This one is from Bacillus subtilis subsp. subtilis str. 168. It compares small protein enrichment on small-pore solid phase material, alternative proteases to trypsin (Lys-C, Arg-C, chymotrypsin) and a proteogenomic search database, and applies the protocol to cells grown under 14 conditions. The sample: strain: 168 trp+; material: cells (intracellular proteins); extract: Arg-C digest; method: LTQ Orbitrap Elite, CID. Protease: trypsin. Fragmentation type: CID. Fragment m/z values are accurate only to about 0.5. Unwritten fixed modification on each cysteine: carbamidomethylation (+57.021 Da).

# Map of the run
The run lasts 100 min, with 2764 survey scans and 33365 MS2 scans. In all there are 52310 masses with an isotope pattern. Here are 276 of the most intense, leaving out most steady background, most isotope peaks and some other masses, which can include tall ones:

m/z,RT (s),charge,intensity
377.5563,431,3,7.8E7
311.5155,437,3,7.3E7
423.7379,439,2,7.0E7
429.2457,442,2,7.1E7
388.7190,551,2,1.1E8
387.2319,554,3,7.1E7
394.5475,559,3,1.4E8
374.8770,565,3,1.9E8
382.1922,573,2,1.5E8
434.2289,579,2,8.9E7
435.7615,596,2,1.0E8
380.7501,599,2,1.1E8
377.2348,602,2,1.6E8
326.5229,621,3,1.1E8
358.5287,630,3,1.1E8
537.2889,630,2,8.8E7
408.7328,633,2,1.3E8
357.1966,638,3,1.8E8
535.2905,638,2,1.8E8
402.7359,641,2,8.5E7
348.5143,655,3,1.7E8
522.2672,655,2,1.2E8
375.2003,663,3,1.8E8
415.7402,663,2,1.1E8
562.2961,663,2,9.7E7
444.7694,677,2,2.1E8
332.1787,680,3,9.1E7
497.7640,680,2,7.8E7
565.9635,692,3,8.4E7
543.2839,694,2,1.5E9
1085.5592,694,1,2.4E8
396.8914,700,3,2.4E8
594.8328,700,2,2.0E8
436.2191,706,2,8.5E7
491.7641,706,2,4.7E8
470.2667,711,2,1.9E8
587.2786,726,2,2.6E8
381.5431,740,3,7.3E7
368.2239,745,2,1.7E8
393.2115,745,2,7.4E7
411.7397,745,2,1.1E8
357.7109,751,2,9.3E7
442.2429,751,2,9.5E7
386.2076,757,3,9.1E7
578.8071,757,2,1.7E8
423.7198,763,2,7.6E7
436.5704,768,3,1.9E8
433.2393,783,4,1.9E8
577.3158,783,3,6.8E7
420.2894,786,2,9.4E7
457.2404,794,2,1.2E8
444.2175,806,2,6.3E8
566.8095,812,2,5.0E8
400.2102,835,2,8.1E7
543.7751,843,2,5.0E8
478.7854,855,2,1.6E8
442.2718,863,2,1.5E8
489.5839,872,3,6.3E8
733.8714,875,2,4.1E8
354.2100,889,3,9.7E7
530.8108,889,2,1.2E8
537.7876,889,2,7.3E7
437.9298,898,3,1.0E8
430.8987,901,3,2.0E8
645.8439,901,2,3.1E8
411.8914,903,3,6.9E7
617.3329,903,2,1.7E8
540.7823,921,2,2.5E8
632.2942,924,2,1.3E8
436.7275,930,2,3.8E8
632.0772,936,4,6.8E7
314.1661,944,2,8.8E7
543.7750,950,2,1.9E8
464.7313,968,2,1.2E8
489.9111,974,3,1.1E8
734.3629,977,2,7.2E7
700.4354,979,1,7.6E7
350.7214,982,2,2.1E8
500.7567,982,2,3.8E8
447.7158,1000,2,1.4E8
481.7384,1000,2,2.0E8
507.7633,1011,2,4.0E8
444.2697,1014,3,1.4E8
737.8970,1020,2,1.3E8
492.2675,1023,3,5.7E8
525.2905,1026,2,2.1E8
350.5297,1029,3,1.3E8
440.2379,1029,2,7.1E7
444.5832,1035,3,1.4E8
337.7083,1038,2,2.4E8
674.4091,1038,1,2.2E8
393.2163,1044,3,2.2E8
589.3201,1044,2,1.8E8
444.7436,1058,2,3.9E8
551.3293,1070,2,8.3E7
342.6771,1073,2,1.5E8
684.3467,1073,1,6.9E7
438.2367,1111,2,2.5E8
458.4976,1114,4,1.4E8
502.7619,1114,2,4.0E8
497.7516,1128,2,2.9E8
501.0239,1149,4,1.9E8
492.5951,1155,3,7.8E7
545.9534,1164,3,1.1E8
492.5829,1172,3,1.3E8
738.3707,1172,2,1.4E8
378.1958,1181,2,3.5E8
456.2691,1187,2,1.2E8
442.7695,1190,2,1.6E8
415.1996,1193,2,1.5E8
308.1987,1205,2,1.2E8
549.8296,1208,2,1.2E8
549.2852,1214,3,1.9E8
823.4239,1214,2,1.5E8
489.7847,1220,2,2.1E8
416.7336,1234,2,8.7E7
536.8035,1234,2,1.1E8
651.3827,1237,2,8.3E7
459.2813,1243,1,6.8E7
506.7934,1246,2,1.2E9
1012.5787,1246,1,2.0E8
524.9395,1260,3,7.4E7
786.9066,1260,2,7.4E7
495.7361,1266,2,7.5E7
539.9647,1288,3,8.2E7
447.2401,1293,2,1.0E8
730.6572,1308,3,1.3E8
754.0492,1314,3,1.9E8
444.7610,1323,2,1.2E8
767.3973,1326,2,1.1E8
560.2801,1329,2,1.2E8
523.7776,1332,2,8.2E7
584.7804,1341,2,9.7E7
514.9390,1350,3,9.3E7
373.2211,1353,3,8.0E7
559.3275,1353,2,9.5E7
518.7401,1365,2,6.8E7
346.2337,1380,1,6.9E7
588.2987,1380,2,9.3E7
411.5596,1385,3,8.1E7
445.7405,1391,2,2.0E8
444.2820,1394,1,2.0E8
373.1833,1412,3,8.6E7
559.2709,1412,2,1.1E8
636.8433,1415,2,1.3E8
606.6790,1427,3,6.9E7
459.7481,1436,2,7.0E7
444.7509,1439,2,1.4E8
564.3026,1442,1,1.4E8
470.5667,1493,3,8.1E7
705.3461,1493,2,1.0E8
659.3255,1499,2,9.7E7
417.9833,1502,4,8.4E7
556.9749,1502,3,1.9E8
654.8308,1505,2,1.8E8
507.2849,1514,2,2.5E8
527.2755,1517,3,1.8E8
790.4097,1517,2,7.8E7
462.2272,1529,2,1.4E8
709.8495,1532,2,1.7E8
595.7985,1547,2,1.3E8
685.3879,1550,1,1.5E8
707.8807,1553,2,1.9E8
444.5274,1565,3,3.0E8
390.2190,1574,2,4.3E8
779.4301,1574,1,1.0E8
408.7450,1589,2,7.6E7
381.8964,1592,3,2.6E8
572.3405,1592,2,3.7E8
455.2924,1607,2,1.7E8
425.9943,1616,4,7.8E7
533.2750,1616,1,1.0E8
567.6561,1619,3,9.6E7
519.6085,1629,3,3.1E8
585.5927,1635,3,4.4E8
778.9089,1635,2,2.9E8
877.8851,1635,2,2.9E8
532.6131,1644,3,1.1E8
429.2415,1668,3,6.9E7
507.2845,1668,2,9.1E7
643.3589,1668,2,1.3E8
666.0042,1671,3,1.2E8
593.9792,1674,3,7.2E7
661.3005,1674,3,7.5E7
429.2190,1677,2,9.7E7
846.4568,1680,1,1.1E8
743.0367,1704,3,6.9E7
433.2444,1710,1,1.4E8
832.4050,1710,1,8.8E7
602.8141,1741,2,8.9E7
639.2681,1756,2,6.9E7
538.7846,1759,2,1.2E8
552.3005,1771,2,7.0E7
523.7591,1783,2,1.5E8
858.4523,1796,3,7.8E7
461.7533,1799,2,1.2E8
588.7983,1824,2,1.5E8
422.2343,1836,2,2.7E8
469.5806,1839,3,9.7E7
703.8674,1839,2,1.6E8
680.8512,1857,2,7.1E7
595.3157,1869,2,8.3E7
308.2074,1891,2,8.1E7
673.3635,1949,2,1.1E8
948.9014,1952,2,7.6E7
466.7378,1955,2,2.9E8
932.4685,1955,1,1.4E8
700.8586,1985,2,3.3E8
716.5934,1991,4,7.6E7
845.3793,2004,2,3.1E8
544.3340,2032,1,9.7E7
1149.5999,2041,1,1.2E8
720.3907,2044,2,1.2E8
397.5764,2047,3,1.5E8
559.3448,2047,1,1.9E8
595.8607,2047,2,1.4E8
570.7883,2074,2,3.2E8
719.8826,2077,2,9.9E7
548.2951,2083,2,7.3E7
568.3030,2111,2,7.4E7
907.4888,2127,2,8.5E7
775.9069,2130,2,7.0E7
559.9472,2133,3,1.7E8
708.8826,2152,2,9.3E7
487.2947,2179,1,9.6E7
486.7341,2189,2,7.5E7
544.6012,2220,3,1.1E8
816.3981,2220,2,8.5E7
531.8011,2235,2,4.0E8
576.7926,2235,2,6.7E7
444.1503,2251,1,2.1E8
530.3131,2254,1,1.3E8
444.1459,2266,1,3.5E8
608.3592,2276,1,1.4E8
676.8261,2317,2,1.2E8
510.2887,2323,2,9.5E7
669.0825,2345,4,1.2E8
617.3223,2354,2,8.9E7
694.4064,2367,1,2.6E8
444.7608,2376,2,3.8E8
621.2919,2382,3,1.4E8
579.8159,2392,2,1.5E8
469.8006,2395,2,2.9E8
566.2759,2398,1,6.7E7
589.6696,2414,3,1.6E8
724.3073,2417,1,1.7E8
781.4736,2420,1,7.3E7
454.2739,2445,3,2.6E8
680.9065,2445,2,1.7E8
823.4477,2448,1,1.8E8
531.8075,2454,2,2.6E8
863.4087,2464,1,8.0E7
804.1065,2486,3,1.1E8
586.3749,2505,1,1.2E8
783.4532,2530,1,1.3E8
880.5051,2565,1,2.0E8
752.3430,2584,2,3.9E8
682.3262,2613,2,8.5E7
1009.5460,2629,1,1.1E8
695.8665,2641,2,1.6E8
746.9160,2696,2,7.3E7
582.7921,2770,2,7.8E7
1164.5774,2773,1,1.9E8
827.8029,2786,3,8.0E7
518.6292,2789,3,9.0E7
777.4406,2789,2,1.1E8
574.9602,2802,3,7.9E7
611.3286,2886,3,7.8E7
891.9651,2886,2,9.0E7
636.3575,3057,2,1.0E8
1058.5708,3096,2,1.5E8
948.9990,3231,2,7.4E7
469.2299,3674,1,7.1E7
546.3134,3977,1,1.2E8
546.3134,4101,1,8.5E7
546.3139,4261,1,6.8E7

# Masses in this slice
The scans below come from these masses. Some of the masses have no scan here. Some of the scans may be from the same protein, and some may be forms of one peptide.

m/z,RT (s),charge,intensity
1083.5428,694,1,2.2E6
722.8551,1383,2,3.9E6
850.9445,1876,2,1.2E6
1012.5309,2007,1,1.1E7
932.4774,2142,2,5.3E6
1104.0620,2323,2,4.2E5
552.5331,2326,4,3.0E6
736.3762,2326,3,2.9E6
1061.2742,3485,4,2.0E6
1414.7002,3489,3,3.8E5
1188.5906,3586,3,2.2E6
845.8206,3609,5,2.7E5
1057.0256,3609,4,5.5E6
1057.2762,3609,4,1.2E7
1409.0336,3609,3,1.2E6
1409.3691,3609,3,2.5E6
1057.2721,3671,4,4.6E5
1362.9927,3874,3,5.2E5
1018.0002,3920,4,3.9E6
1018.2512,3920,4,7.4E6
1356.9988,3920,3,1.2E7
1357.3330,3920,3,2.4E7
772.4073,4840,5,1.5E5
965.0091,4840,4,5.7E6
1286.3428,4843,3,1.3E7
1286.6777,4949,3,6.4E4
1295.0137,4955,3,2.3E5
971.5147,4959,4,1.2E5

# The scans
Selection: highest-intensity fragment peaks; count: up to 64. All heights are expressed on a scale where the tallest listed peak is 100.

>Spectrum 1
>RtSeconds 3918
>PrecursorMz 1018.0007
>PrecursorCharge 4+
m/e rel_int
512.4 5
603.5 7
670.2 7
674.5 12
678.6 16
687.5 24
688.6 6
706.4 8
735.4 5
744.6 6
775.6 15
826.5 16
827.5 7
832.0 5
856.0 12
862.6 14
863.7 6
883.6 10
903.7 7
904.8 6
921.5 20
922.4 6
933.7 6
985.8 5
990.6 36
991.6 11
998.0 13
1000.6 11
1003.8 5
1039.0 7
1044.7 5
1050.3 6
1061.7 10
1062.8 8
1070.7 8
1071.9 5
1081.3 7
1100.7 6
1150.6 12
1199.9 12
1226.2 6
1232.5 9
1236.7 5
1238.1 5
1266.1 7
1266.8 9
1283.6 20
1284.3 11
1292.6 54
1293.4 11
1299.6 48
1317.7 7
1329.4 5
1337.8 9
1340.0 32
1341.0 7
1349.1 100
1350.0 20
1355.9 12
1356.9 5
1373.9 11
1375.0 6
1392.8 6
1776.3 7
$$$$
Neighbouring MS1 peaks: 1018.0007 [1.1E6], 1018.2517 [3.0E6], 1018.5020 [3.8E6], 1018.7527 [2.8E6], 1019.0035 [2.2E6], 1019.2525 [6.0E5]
Suggested sequence: MNIFEASQPNFLEQLDLSKYTLLPNTAGASTAEEAVR
How sure: 90%
Ions assigned:
603.5	y5
674.5	y6
687.5	y14^2+
706.4	b6
775.6	y7
862.6	y8
863.7	y8 isotope
921.5	b8
922.4	b8 isotope
933.7	y9
990.6	y10
991.6	y10 isotope
1000.6	b9-H2O
1061.7	y11
1062.8	y11 isotope
1292.6	b22^2+
1349.1	b23^2+
1355.9	y14-H2O
1373.9	y14
1375.0	y14 isotope
1392.8	b12

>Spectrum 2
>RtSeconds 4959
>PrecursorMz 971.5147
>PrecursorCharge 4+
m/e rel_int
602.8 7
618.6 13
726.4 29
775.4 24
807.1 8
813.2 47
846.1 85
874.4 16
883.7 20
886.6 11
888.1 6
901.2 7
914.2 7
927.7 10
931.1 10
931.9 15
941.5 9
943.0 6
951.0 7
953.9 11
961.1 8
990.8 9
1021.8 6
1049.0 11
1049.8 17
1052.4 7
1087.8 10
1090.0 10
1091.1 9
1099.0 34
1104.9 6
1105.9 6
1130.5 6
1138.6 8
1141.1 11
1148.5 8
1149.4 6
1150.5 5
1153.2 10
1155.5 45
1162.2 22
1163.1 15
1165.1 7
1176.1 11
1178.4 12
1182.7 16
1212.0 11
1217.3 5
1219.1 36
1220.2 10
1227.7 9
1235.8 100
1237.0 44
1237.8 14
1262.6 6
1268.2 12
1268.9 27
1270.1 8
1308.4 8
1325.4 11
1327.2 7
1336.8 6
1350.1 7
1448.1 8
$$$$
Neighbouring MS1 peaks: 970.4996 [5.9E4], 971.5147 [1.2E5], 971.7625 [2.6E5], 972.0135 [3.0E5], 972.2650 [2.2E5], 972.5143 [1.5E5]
Suggested sequence: not identified

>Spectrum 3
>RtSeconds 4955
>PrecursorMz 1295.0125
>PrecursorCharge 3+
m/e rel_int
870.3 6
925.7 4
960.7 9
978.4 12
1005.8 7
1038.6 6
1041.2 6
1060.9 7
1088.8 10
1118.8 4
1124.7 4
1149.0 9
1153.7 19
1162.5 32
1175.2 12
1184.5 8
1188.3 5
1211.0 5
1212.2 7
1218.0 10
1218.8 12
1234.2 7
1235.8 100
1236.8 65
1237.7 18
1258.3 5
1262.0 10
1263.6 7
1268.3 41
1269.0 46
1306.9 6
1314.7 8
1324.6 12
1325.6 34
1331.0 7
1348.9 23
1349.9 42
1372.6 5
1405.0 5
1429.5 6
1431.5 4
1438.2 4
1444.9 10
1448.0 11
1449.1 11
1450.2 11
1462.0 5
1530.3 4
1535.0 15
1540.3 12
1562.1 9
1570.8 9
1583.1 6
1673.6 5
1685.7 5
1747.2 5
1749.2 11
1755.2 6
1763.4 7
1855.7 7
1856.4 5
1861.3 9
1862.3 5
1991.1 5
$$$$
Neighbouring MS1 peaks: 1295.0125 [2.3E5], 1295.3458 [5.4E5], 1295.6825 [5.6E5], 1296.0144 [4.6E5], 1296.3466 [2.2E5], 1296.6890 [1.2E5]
Suggested sequence: not identified

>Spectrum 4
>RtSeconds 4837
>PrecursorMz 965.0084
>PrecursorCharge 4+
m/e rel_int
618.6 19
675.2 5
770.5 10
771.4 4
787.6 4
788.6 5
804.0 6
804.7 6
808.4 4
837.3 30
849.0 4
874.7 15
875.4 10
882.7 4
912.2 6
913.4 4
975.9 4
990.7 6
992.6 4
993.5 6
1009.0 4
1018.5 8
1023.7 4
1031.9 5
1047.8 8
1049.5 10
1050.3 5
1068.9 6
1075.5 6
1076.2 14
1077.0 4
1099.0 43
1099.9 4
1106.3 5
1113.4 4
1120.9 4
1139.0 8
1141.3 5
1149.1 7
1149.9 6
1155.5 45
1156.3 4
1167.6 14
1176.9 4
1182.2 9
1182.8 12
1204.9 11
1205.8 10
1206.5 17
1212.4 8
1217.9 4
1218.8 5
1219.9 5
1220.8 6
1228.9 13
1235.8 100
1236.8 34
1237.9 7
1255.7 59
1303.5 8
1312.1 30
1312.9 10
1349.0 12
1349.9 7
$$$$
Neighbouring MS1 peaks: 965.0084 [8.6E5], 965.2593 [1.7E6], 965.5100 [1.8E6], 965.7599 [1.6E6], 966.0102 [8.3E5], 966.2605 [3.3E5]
Suggested sequence: SLLPDPVETLKASEQLLEEGFIVLPYTSDDVVLAR
How sure: 90%
Ions assigned:
618.6	y11^2+
770.5	y7-NH3
771.4	y7-NH3 isotope
787.6	y7
874.7	y8
1068.9	y19^2+
1182.2	y32^3+
1235.8	y11
1236.8	y11 isotope
1312.1	b24^2+
1349.0	y12
1349.9	y12 isotope

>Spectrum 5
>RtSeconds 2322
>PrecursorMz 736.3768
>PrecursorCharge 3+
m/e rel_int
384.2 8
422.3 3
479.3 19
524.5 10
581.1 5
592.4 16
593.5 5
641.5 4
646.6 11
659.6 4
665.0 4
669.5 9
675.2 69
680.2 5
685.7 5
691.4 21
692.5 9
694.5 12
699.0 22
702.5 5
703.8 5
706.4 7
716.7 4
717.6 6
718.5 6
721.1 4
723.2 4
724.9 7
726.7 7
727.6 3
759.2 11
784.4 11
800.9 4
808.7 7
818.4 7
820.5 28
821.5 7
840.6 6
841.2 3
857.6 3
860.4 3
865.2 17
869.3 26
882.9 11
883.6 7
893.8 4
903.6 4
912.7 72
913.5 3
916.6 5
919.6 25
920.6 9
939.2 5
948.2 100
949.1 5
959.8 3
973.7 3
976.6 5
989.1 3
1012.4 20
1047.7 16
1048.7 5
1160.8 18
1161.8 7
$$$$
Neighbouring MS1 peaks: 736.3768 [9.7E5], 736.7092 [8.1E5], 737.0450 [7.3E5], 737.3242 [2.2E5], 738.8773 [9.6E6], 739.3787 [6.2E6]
Suggested sequence: LAKASGLCDMIKVEVIGCSR
How sure: 99%
Ions assigned:
384.2	b4
422.3	y3
479.3	y4
524.5	b10^2+ or y9^2+
592.4	y5
593.5	y5 isotope
641.5	b7
646.6	y11^2+
675.2	y18^3+
691.4	y6
692.5	y6 isotope
694.5	b13^2+
699.0	y19^3+
759.2	b14^2+
808.7	b15^2+
820.5	y7
821.5	y7 isotope
840.6	y14^2+
865.2	b16^2+
869.3	y15^2+
893.8	b17^2+
912.7	y16^2+
916.6	b9
919.6	y8
920.6	y8 isotope
948.2	y17^2+
973.7	b18^2+
1012.4	y18^2+
1047.7	y9
1048.7	y9 isotope
1160.8	y10 or b11

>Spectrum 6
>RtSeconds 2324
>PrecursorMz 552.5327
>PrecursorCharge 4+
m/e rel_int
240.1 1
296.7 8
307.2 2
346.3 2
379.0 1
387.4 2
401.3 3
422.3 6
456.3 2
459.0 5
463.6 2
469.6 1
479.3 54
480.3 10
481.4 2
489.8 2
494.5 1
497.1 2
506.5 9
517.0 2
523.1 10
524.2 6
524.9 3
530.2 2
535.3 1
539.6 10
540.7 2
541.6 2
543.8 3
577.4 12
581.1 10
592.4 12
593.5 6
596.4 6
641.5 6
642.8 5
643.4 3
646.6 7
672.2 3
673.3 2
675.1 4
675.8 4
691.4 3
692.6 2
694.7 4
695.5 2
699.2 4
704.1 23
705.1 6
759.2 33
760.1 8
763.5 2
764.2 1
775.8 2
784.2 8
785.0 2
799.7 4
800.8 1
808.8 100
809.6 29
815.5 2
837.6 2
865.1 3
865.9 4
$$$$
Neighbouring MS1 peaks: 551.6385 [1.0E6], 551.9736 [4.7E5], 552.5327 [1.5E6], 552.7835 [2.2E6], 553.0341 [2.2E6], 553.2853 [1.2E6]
Same neutral mass as scan 5, at another charge and at about the same time. Shared peaks include that scan's b14^2+, b15^2+, b16^2+, y3, y4, y5, y6 and y11^2+.
Suggested sequence: LAKASGLCDMIKVEVIGCSR
How sure: 99%
Ions assigned:
296.7	y5^2+
422.3	y3
479.3	y4
480.3	y4 isotope
506.5	b14^3+
523.1	y13^3+
539.6	b15^3+
577.4	b16^3+
581.1	y10^2+ or b11^2+
592.4	y5
641.5	b7
646.6	y11^2+
691.4	y6
692.6	y6 isotope
704.1	y12^2+
759.2	b14^2+
784.2	y13^2+
808.8	b15^2+
865.1	b16^2+

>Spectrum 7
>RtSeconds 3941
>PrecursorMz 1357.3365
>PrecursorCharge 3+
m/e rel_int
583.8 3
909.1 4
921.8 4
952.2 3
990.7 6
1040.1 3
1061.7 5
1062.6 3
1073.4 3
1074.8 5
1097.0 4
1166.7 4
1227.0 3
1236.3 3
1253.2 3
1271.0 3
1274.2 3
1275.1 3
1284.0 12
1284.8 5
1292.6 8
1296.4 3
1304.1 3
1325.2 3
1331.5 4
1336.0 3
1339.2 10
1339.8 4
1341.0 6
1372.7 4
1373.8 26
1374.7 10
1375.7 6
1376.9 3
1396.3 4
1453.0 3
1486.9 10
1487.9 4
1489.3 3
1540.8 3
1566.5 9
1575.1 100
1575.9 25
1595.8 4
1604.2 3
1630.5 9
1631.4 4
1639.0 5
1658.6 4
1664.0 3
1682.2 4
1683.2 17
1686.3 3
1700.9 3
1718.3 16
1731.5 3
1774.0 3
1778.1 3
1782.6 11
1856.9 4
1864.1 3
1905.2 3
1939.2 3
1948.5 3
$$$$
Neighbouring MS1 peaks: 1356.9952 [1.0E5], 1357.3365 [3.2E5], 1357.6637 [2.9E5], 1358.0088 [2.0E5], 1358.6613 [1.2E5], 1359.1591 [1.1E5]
Compared with scan 1, this peptide measures about 1.01 Da heavier. Recurring here: scan 1's y10, y11 and y14.
Suggested sequence: MNIFEASQPNFLEQ[+0.9840]LDLSKYTLLPNTAGASTAEEAVR
How sure: 70%
Not ruled out: MNIFEASQPN[+0.9840]FLEQLDLSKYTLLPNTAGASTAEEAVR (prob. 10%)
The peaks do not settle the modification site.
Ions assigned under the best match:
990.7	y10
1061.7	y11
1062.6	y11 isotope
1097.0	y21^2+
1236.3	b21^2+
1284.0	b22-H2O^2+
1339.8	y25^2+
1373.8	y14
1396.3	y26^2+
1486.9	y15
1487.9	y15 isotope
1540.8	b27^2+
1566.5	y29-H2O^2+
1575.1	y29^2+
1630.5	y30-H2O^2+
1683.2	y31^2+
1700.9	y17
1718.3	y32^2+
1864.1	y18

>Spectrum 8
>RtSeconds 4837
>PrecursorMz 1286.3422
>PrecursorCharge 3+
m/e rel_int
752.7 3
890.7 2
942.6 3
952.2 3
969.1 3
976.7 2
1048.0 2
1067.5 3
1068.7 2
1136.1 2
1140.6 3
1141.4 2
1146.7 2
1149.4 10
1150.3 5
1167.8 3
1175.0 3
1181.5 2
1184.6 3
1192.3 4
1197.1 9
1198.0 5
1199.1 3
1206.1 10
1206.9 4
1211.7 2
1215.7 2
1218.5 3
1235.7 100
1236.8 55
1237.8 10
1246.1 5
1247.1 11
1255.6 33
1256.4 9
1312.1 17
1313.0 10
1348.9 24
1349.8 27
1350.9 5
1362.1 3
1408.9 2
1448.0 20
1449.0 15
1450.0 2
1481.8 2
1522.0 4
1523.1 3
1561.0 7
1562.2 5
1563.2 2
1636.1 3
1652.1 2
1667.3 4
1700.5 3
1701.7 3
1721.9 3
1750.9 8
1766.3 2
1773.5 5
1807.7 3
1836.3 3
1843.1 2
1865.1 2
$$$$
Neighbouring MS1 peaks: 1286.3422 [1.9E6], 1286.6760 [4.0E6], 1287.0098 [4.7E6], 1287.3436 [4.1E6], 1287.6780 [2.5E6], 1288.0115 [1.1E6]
The same neutral mass as scan 4, at another charge and at about the same time. The peaks in common include that scan's b24^2+, y11 and y12.
Suggested sequence: SLLPDPVETLKASEQLLEEGFIVLPYTSDDVVLAR
How sure: 60%
Ions assigned:
1149.4	b21^2+
1197.1	b22-H2O^2+
1206.1	b22^2+
1235.7	y11
1236.8	y11 isotope
1247.1	b23-NH3^2+ or b12-H2O
1255.6	b23^2+
1312.1	b24^2+
1348.9	y12
1448.0	y13
1449.0	y13 isotope
1561.0	y14
1562.2	y14 isotope
1700.5	b31^2+

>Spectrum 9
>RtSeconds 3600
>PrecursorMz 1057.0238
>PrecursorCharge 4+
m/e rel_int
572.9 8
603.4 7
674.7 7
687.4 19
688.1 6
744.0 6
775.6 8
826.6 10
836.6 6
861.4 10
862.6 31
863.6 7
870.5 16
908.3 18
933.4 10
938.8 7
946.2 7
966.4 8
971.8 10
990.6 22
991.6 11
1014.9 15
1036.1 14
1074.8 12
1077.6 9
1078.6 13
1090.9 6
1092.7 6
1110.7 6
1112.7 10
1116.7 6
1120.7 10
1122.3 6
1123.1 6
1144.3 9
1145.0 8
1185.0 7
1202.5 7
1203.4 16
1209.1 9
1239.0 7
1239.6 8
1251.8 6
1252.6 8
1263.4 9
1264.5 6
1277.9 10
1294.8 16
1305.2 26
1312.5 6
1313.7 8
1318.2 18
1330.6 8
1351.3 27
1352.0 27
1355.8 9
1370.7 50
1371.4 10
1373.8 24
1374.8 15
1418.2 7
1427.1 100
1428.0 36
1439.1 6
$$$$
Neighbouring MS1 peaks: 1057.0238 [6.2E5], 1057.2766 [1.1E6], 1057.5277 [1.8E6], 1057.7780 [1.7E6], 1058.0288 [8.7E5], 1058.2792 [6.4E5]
Relative to scan 1, this peptide measures about 156.09 Da heavier. Recurring here: that scan's y5, y7, y10 and y14. Moved by the same mass, divided by the ion's charge: that scan's b8 to 1077.6 (b9 here), b23^2+ to 1427.1 (b24^2+ here).
Suggested sequence: RMNIFEASQPNFLEQLDLSKYTLLPNTAGASTAEEAVR
How sure: 90%
Ions assigned:
603.4	y5
775.6	y7
862.6	y8 or b7
990.6	y10
991.6	y10 isotope
1077.6	b9
1263.4	b21^2+
1318.2	b36^3+
1351.3	b37^3+ or y37-H2O^3+
1355.8	y14-H2O
1373.8	y14
1374.8	y14 isotope
1427.1	b24^2+

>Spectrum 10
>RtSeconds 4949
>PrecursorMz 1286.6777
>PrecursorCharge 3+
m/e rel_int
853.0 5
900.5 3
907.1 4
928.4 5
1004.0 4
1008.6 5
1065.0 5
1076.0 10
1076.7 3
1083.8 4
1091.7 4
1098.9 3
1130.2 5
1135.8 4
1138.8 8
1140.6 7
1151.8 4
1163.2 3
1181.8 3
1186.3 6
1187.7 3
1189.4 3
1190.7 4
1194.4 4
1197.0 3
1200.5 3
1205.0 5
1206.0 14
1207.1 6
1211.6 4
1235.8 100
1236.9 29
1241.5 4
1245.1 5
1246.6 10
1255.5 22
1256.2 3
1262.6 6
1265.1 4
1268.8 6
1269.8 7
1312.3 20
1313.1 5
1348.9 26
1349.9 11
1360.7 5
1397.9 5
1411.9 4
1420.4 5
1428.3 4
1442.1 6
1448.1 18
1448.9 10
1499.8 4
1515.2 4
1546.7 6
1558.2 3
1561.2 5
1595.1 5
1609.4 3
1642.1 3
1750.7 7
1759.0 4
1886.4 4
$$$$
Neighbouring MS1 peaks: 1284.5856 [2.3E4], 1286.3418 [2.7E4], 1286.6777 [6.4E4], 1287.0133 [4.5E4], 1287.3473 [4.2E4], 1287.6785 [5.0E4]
Relative to scan 4, this peptide measures about 1.01 Da heavier. The peaks in common include that scan's b24^2+, y11 and y12.
Suggested sequence: SLLPDPVETLKASEQ[+0.9840]LLEEGFIVLPYTSDDVVLAR
How sure: 60%
Ions assigned:
1076.0	b20^2+
1138.8	y10
1206.0	b22^2+
1235.8	y11
1236.9	y11 isotope
1255.5	b23^2+
1312.3	b24^2+
1348.9	y12
1349.9	y12 isotope
1448.1	y13
1448.9	y13 isotope
1561.2	y14
1750.7	b32^2+
1886.4	y34^2+

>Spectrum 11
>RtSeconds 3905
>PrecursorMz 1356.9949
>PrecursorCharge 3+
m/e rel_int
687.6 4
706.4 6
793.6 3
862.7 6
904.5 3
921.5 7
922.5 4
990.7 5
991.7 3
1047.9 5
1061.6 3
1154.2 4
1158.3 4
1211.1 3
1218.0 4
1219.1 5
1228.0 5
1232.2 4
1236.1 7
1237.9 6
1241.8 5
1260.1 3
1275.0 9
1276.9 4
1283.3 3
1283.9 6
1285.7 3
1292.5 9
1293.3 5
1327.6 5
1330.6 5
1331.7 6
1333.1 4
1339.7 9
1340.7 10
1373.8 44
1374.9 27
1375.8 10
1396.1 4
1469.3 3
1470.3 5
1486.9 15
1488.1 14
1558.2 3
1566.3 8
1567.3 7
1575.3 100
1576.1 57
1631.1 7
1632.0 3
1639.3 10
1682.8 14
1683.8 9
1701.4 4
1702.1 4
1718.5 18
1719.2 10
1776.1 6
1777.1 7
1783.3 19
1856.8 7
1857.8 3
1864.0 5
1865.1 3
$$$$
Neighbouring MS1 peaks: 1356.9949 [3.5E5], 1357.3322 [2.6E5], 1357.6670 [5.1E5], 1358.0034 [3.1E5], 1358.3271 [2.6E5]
Same neutral mass as scan 1, at another charge and at about the same time. Recurring here: scan 1's b6, b8, b22^2+, y8, y10, y11 and y14.
Suggested sequence: MNIFEASQPNFLEQLDLSKYTLLPNTAGASTAEEAVR
How sure: 90%
Ions assigned:
706.4	b6
793.6	b7
862.7	y8
904.5	b8-NH3
921.5	b8
922.5	b8 isotope
990.7	y10
991.7	y10 isotope
1061.6	y11
1154.2	y22^2+
1275.0	y24^2+
1276.9	y13
1292.5	b22^2+
1373.8	y14
1374.9	y14 isotope
1396.1	y26^2+
1469.3	y27^2+
1486.9	y15
1488.1	y15 isotope
1575.3	y29^2+
1639.3	y30^2+ or b30-H2O^2+
1682.8	y31^2+
1864.0	y18
1865.1	y18 isotope

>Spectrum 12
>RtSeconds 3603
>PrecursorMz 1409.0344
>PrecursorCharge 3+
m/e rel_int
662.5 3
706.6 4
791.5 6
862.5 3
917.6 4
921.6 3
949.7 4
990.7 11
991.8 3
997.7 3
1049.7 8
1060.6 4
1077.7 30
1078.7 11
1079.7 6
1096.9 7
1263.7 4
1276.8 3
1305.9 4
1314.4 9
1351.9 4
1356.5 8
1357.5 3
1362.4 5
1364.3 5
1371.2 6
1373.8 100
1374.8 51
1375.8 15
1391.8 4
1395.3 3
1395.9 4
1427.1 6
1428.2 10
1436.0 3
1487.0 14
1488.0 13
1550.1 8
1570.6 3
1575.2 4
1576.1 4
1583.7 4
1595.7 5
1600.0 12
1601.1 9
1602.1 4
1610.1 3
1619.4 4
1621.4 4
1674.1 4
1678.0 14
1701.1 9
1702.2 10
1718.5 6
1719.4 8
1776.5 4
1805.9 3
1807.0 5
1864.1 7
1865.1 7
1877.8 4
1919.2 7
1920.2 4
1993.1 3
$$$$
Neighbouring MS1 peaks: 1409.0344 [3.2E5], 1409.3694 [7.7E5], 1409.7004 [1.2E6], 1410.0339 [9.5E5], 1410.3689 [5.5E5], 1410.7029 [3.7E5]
The same neutral mass as scan 9, at another charge and at about the same time. Shared peaks include scan 9's b9, b24^2+, y10 and y14.
Suggested sequence: RMNIFEASQPNFLEQLDLSKYTLLPNTAGASTAEEAVR
How sure: 90%
Ions assigned:
662.5	b5
791.5	b6
921.6	a8
949.7	b8
990.7	y10
991.8	y10 isotope
1060.6	b9-NH3
1077.7	b9
1078.7	b9 isotope
1096.9	y21^2+
1276.8	y13
1373.8	y14
1374.8	y14 isotope
1395.9	y26^2+
1427.1	b24^2+
1436.0	b12
1487.0	y15
1488.0	y15 isotope
1600.0	y16
1601.1	y16 isotope
1678.0	b14
1701.1	y17
1702.2	y17 isotope
1776.5	b32^2+
1805.9	b15
1807.0	b15 isotope
1864.1	y18
1865.1	y18 isotope
1919.2	b16
1920.2	b16 isotope

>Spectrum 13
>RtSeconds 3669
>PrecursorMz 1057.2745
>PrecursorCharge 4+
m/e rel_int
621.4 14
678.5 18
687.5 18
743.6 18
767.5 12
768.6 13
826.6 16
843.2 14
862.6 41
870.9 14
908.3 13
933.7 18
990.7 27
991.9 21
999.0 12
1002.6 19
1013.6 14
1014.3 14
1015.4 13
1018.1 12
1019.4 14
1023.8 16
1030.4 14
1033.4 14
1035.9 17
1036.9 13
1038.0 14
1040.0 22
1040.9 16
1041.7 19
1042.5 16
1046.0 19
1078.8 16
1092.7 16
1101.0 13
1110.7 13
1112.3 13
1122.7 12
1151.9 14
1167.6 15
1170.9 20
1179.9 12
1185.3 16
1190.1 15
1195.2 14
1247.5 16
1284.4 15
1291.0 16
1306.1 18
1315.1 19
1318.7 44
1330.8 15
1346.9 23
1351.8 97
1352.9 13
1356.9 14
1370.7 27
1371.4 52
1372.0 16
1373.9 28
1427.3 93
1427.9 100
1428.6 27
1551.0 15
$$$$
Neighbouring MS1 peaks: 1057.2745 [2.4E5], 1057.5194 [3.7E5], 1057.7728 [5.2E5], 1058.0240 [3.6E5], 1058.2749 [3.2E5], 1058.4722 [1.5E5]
Suggested sequence: RMN[+0.9840]IFEASQPNFLEQLDLSKYTLLPNTAGASTAEEAVR
How sure: 20%
Not ruled out: RMNIFEASQ[+0.9840]PNFLEQLDLSKYTLLPNTAGASTAEEAVR (prob. 20%); RMNIFEASQPN[+0.9840]FLEQLDLSKYTLLPNTAGASTAEEAVR (prob. 10%); RMNIFEASQPNFLEQ[+0.9840]LDLSKYTLLPNTAGASTAEEAVR (prob. 10%)
The peaks do not settle the modification site.
Ions assigned under the best match:
862.6	y8
933.7	y9
990.7	y10
1018.1	b17^2+ or y28^3+
1078.8	b9
1318.7	b36^3+
1351.8	b37^3+
1373.9	y14
1427.3	b24^2+

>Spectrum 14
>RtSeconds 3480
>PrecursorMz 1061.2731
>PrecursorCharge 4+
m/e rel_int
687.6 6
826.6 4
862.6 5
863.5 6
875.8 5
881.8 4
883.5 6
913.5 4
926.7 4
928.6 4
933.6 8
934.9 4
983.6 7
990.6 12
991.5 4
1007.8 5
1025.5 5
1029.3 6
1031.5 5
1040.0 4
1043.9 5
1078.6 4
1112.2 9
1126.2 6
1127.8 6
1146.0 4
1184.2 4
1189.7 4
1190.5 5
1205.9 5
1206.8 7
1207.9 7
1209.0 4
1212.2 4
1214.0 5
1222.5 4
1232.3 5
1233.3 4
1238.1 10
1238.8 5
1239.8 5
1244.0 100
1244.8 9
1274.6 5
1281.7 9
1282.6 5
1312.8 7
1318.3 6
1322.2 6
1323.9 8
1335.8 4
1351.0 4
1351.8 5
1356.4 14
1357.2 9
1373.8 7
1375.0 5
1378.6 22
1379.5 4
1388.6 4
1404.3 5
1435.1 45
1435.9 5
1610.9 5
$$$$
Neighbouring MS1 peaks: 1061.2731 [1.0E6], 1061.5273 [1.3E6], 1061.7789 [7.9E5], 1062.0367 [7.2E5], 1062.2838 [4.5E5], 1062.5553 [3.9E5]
Suggested sequence: RM[+15.9949]NIFEASQPNFLEQLDLSKYTLLPNTAGASTAEEAVR at M+1
How sure: 20%
Not ruled out: RM[+15.9949]N[+0.9840]IFEASQPNFLEQLDLSKYTLLPNTAGASTAEEAVR (prob. 20%); RM[+15.9949]NIFEASQPN[+0.9840]FLEQLDLSKYTLLPNTAGASTAEEAVR (prob. 15%); RM[+15.9949]NIFEASQ[+0.9840]PNFLEQLDLSKYTLLPNTAGASTAEEAVR (prob. 15%)
Ions assigned under the best match:
862.6	y8
933.6	y9
990.6	y10
991.5	y10 isotope
1189.7	b20^2+
1238.1	y34^3+
1356.4	b37^3+ or y37-H2O^3+
1373.8	y14
1375.0	y14 isotope
1378.6	b23^2+
1435.1	b24^2+

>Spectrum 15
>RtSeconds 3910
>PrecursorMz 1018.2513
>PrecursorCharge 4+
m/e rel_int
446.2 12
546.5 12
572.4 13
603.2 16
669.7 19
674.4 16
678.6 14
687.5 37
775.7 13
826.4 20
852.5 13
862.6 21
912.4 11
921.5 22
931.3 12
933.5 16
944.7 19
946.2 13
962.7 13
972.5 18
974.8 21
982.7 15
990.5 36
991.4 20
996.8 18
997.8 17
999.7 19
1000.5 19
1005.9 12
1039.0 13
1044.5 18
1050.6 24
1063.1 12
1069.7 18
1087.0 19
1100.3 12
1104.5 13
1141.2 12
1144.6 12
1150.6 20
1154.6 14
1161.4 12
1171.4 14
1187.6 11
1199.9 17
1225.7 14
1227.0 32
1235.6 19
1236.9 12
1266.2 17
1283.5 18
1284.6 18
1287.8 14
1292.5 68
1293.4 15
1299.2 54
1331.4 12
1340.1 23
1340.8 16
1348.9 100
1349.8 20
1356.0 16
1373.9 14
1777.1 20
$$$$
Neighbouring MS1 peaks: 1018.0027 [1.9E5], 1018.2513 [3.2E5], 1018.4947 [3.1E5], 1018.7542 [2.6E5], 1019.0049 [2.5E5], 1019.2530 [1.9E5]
Suggested sequence: MNIFEASQPNFLEQLDLSKYTLLPNTAGASTAEEAVR at M+1
How sure: 50%
Not ruled out: MNIFEASQPNFLEQLDLSKYTLLPN[+0.9840]TAGASTAEEAVR (prob. 10%); MNIFEASQPNFLEQ[+0.9840]LDLSKYTLLPNTAGASTAEEAVR (prob. 10%); MNIFEASQPN[+0.9840]FLEQLDLSKYTLLPNTAGASTAEEAVR (prob. 5%)
Ions assigned under the best match:
603.2	y5
674.4	y6
687.5	y14^2+
862.6	y8
921.5	b8
933.5	y9
972.5	y10-H2O
990.5	y10
991.4	y10 isotope
996.8	y19^2+
1044.5	y11-NH3 or y29-H2O^3+
1050.6	y29^3+
1104.5	a10
1144.6	y12-H2O
1227.0	b21-H2O^2+
1235.6	b21^2+
1292.5	b22^2+
1348.9	b23^2+
1373.9	y14

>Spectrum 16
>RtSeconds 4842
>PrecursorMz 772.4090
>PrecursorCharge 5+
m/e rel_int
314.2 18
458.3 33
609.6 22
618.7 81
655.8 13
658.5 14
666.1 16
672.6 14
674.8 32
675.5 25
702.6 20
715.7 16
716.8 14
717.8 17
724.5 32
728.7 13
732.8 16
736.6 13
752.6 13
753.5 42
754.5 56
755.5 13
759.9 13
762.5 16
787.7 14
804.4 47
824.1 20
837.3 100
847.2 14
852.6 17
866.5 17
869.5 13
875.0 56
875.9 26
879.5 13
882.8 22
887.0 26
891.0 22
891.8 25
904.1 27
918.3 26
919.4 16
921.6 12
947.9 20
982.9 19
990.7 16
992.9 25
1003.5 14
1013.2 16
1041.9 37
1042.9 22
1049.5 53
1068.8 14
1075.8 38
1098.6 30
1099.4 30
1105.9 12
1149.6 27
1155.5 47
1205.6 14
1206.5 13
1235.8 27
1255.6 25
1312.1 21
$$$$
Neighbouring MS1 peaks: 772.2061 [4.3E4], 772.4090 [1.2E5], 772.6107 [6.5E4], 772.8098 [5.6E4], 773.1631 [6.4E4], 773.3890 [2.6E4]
Against scan 4, the neutral mass is about 1.00 Da heavier. The peaks in common include scan 4's b24^2+, y11, y11^2+ and y19^2+.
Suggested sequence: SLLPDPVETLKASEQ[+0.9840]LLEEGFIVLPYTSDDVVLAR
How sure: 55%
Not ruled out: SLLPDPVETLKASEQLLEEGFIVLPYTSDDVVLAR at M+1 (prob. 35%)
The extra dalton could be deamidation or an isotope peak.
Ions assigned under the best match:
314.2	b3
458.3	y4
618.7	y11^2+
672.6	y6
674.8	y12^2+
724.5	y13^2+
947.9	y17^2+
1068.8	y19^2+
1075.8	b20^2+
1149.6	b21^2+
1235.8	y11
1255.6	b23^2+
1312.1	b24^2+

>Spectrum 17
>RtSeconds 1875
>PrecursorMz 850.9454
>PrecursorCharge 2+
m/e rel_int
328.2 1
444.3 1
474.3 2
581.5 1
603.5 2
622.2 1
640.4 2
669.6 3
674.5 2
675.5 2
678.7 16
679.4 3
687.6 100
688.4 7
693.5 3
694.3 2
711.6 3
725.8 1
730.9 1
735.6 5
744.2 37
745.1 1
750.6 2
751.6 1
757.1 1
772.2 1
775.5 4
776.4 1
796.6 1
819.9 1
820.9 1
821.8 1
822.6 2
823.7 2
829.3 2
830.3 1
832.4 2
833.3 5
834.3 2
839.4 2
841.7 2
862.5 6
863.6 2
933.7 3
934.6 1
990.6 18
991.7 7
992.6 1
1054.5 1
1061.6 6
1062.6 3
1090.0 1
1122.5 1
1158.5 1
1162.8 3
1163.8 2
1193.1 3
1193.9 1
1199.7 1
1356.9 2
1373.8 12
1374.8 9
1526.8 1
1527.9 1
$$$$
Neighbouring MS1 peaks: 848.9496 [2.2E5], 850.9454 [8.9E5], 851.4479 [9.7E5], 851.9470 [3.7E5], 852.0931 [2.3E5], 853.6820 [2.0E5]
Against scan 11, this peptide measures about 2368.09 Da lighter. The peaks in common include that scan's y8, y10, y11 and y14.
Suggested sequence: TLLPNTAGASTAEEAVR
How sure: 99%
Ions assigned:
640.4	b6
678.7	y14-H2O^2+
687.6	y14^2+
693.5	b7-H2O
711.6	b7
744.2	y15^2+
775.5	y7
776.4	y7 isotope
839.4	b9
862.5	y8
863.6	y8 isotope
933.7	y9
934.6	y9 isotope
990.6	y10
991.7	y10 isotope
1061.6	y11
1062.6	y11 isotope
1162.8	y12
1163.8	y12 isotope
1373.8	y14
1374.8	y14 isotope

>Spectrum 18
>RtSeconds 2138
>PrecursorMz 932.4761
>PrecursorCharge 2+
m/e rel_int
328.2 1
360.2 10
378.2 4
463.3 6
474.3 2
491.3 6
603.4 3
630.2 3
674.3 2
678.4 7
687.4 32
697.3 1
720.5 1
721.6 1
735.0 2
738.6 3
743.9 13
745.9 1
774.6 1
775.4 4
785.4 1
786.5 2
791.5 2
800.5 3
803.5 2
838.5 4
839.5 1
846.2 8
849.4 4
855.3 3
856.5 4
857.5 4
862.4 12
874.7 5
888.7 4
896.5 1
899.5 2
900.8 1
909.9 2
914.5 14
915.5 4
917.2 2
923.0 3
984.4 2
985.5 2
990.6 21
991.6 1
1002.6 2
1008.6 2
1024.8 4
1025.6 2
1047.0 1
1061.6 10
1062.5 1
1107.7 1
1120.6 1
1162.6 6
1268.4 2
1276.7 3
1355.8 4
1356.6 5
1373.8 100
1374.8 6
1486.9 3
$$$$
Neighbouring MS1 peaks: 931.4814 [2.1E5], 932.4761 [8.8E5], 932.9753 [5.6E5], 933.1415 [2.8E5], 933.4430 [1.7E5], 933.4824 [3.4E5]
Relative to scan 17, the neutral mass is about 163.06 Da heavier. The peaks in common include scan 17's y8, y10, y11, y14, y14^2+ and y15^2+. Shifted by that mass: that scan's b6 to 803.5 (b7 here), b9 to 1002.6 (b10 here).
Suggested sequence: YTLLPNTAGASTAEEAVR
How sure: 99%
Ions assigned:
360.2	b3-H2O
378.2	b3
463.3	a4
474.3	y4
491.3	b4
603.4	y5
678.4	y14-H2O^2+
687.4	y14^2+
743.9	y15^2+
785.4	b7-H2O
786.5	b7-NH3
800.5	y16^2+
803.5	b7
856.5	b8-H2O
862.4	y8
914.5	b9-NH3
990.6	y10
991.6	y10 isotope
1002.6	b10
1061.6	y11
1062.5	y11 isotope
1276.7	y13
1355.8	y14-H2O
1356.6	y14-NH3
1373.8	y14
1374.8	y14 isotope
1486.9	y15

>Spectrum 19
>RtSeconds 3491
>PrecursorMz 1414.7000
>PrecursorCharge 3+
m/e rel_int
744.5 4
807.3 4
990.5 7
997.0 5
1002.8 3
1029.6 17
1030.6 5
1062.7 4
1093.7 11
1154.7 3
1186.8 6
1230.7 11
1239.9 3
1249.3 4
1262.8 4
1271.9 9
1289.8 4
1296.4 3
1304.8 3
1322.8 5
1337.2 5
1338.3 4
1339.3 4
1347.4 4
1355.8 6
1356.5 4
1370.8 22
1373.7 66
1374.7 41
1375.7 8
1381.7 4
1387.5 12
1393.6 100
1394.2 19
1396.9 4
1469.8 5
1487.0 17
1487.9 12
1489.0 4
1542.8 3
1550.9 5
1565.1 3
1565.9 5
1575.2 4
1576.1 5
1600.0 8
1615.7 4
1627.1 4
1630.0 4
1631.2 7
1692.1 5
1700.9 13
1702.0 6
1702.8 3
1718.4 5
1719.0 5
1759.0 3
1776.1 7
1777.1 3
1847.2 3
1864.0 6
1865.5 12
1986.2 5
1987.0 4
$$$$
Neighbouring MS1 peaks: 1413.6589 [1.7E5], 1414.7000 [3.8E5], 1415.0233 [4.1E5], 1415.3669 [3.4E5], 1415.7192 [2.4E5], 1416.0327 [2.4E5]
Suggested sequence: RM[+15.9949]NIFEASQPNFLEQ[+0.9840]LDLSKYTLLPNTAGASTAEEAVR
How sure: 40%
Not ruled out: RM[+15.9949]NIFEASQPNFLEQLDLSKYTLLPN[+0.9840]TAGASTAEEAVR (prob. 15%); RM[+15.9949]NIFEASQPN[+0.9840]FLEQLDLSKYTLLPNTAGASTAEEAVR (prob. 10%)
The peaks do not settle the modification site.
Ions assigned under the best match:
807.3	b6
990.5	y10
1093.7	b9 or y30^3+
1271.9	b21^2+
1304.8	b11
1355.8	y14-H2O
1373.7	y14
1374.7	y14 isotope
1387.5	y26-H2O^2+
1487.0	y15
1487.9	y15 isotope
1600.0	y16
1627.1	b28^2+
1700.9	y17
1702.0	y17 isotope
1718.4	y32^2+
1864.0	y18

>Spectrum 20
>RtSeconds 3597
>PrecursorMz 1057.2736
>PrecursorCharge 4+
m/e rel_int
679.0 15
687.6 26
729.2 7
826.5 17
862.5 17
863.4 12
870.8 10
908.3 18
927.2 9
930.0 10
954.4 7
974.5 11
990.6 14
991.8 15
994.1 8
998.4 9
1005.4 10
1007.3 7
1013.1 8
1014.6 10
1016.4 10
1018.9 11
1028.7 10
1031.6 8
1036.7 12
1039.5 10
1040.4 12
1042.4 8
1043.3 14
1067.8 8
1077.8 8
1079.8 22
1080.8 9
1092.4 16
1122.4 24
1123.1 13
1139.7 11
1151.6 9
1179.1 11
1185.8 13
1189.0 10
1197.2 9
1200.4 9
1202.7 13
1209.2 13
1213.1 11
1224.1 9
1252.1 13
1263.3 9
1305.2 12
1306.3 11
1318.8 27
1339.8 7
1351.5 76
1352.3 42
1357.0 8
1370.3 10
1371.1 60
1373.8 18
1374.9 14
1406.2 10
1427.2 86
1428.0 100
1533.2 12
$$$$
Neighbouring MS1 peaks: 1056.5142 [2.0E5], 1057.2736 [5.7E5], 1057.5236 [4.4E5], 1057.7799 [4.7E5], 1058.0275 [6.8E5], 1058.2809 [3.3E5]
Suggested sequence: not identified

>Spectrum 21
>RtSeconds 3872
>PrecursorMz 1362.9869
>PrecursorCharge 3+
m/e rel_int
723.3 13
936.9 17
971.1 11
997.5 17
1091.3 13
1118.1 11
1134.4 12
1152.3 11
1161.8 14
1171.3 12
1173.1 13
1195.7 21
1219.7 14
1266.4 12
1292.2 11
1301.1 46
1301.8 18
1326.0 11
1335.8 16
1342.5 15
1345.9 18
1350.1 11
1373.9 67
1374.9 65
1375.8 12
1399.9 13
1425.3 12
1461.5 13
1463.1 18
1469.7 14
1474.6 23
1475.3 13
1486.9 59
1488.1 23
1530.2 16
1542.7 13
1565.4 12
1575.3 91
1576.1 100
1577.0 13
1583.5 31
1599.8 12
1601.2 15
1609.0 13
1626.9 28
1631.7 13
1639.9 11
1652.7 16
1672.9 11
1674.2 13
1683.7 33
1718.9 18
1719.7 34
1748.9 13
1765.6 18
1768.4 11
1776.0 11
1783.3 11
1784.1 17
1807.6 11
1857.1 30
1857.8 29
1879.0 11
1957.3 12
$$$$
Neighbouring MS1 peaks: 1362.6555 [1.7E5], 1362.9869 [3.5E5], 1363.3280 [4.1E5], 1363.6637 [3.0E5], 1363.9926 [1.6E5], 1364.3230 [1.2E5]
Relative to scan 11, this peptide measures about 17.98 Da heavier. Recurring here: that scan's y14, y15 and y29^2+. Shifted by that mass, divided by the ion's charge: that scan's b22^2+ to 1301.1.
Suggested sequence: M[+15.9949]NIFEASQ[+0.9840]PNFLEQ[+0.9840]LDLSKYTLLPNTAGASTAEEAVR
How sure: 50%
Not ruled out: M[+15.9949]NIFEASQ[+0.9840]PN[+0.9840]FLEQLDLSKYTLLPNTAGASTAEEAVR (prob. 20%); M[+15.9949]NIFEASQPN[+0.9840]FLEQ[+0.9840]LDLSKYTLLPNTAGASTAEEAVR (prob. 15%)
The peaks do not settle the modification site.
Ions assigned under the best match:
1292.2	b22-H2O^2+
1301.1	b22^2+
1373.9	y14
1374.9	y14 isotope
1463.1	b25^2+
1469.7	y27^2+ or y15-NH3
1486.9	y15
1488.1	y15 isotope
1575.3	y29^2+
1599.8	y16
1639.9	y30^2+
1683.7	y31^2+
1718.9	y32^2+
1783.3	y33^2+
1807.6	b33^2+
1857.1	y34^2+
1957.3	b36^2+

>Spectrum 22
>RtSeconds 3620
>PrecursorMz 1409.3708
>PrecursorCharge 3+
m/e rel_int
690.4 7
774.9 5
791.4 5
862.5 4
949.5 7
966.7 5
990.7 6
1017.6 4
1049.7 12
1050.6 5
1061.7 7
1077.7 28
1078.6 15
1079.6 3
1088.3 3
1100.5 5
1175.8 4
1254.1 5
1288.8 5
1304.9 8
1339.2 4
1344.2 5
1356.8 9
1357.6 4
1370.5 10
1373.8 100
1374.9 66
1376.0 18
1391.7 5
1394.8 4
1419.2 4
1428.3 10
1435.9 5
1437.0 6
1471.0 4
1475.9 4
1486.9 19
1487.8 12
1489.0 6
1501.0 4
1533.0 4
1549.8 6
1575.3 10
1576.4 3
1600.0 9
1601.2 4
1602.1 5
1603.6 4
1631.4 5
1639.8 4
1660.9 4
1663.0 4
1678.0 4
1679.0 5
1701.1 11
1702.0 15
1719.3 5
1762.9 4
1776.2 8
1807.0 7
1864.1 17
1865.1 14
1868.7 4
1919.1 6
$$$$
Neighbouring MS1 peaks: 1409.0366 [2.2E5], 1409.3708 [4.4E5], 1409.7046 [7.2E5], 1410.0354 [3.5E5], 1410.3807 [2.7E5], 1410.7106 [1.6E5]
Suggested sequence: RMNIFEASQPNFLEQLDLSKYTLLPNTAGASTAEEAVR at M+1
How sure: 55%
Not ruled out: RMNIFEASQPN[+0.9840]FLEQLDLSKYTLLPNTAGASTAEEAVR (prob. 10%); RMNIFEASQPNFLEQLDLSKYTLLPN[+0.9840]TAGASTAEEAVR (prob. 10%); RMNIFEASQ[+0.9840]PNFLEQLDLSKYTLLPNTAGASTAEEAVR (prob. 5%)
Ions assigned under the best match:
791.4	b6
949.5	b8
990.7	y10
1061.7	y11
1077.7	b9
1078.6	b9 isotope
1288.8	b11
1356.8	y14-NH3
1357.6	y14-NH3 isotope
1370.5	b23^2+
1373.8	y14
1374.9	y14 isotope
1435.9	b12
1486.9	y15
1487.8	y15 isotope
1575.3	y29^2+
1600.0	y16
1601.2	y16 isotope
1660.9	b14-NH3
1678.0	b14
1679.0	b14 isotope
1701.1	y17
1864.1	y18
1865.1	y18 isotope
1919.1	b16

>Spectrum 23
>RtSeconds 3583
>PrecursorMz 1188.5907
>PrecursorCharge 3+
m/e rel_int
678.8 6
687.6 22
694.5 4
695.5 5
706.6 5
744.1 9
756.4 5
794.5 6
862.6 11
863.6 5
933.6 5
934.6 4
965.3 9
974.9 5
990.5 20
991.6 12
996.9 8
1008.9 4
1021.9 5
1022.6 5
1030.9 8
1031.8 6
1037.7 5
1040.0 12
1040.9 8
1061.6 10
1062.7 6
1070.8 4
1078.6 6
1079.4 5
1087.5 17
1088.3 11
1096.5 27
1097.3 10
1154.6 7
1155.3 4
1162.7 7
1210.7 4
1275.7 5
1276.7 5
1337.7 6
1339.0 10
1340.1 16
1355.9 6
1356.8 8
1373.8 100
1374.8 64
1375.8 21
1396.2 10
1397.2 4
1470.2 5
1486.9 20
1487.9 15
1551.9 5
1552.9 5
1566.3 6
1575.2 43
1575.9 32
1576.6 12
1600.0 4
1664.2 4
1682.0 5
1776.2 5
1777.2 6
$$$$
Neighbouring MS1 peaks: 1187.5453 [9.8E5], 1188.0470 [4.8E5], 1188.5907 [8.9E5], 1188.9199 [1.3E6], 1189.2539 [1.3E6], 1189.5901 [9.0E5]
Against scan 11, this peptide measures about 505.21 Da lighter. Recurring here: that scan's y8, y10, y11, y14, y15, y26^2+ and y29^2+.
Suggested sequence: EASQPNFLEQLDLSKYTLLPNTAGASTAEEAVR
How sure: 99%
Ions assigned:
687.6	y14^2+
744.1	y15^2+
756.4	b7-H2O
862.6	y8
863.6	y8 isotope
933.6	y9
990.5	y10
991.6	y10 isotope
1040.0	b18^2+ or y20^2+
1061.6	y11
1062.7	y11 isotope
1096.5	b19^2+ or y21^2+
1162.7	y12
1210.7	y23^2+
1356.8	y14-NH3
1373.8	y14
1374.8	y14 isotope
1396.2	y26^2+
1486.9	y15
1487.9	y15 isotope
1575.2	y29^2+
1600.0	y16

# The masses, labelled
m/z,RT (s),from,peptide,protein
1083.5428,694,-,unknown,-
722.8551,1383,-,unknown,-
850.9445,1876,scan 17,TLLPNTAGASTAEEAVR,thiG
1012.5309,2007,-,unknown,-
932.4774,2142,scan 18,YTLLPNTAGASTAEEAVR,thiG
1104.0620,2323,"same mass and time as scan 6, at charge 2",LAKASGLCDMIKVEVIGCSR,thiG
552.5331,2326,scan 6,LAKASGLCDMIKVEVIGCSR,thiG
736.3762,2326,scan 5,LAKASGLCDMIKVEVIGCSR,thiG
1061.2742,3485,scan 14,RM[+15.9949]NIFEASQPNFLEQLDLSKYTLLPNTAGASTAEEAVR at M+1 (only a guess),"thiG, if the peptide is right"
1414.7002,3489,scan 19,RM[+15.9949]NIFEASQPNFLEQ[+0.9840]LDLSKYTLLPNTAGASTAEEAVR (only a guess),"thiG, if the peptide is right"
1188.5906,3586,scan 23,EASQPNFLEQLDLSKYTLLPNTAGASTAEEAVR,thiG
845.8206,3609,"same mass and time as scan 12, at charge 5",RMNIFEASQPNFLEQLDLSKYTLLPNTAGASTAEEAVR,thiG
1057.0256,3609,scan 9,RMNIFEASQPNFLEQLDLSKYTLLPNTAGASTAEEAVR,thiG
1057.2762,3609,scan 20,unknown,-
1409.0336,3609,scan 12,RMNIFEASQPNFLEQLDLSKYTLLPNTAGASTAEEAVR,thiG
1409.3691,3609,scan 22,RMNIFEASQPNFLEQLDLSKYTLLPNTAGASTAEEAVR at M+1 (uncertain),"thiG, if the peptide is right"
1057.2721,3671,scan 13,RMN[+0.9840]IFEASQPNFLEQLDLSKYTLLPNTAGASTAEEAVR (only a guess),"thiG, if the peptide is right"
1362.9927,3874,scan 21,M[+15.9949]NIFEASQ[+0.9840]PNFLEQ[+0.9840]LDLSKYTLLPNTAGASTAEEAVR (site uncertain),thiG
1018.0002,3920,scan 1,MNIFEASQPNFLEQLDLSKYTLLPNTAGASTAEEAVR,thiG
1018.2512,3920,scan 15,MNIFEASQPNFLEQLDLSKYTLLPNTAGASTAEEAVR at M+1 (only a guess),"thiG, if the peptide is right"
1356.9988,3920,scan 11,MNIFEASQPNFLEQLDLSKYTLLPNTAGASTAEEAVR,thiG
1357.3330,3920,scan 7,MNIFEASQPNFLEQ[+0.9840]LDLSKYTLLPNTAGASTAEEAVR (uncertain),"thiG, if the peptide is right"
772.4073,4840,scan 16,SLLPDPVETLKASEQ[+0.9840]LLEEGFIVLPYTSDDVVLAR (uncertain),thiG
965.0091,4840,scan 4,SLLPDPVETLKASEQLLEEGFIVLPYTSDDVVLAR,thiG
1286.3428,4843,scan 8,SLLPDPVETLKASEQLLEEGFIVLPYTSDDVVLAR (uncertain),"thiG, if the peptide is right"
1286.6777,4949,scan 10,SLLPDPVETLKASEQ[+0.9840]LLEEGFIVLPYTSDDVVLAR (uncertain),"thiG, if the peptide is right"
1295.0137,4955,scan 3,unknown,-
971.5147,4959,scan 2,unknown,-

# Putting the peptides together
- Scans 1, 4, 5, 6, 9, 11, 12, 16, 17, 18, 21 and 23: 7 peptides of Thiazole synthase (thiG, O31618). These scans cover residues 46-83 and 87-141 of its 256 residues. Scans 7, 8, 10, 13, 14, 15, 19 and 22 may belong here too.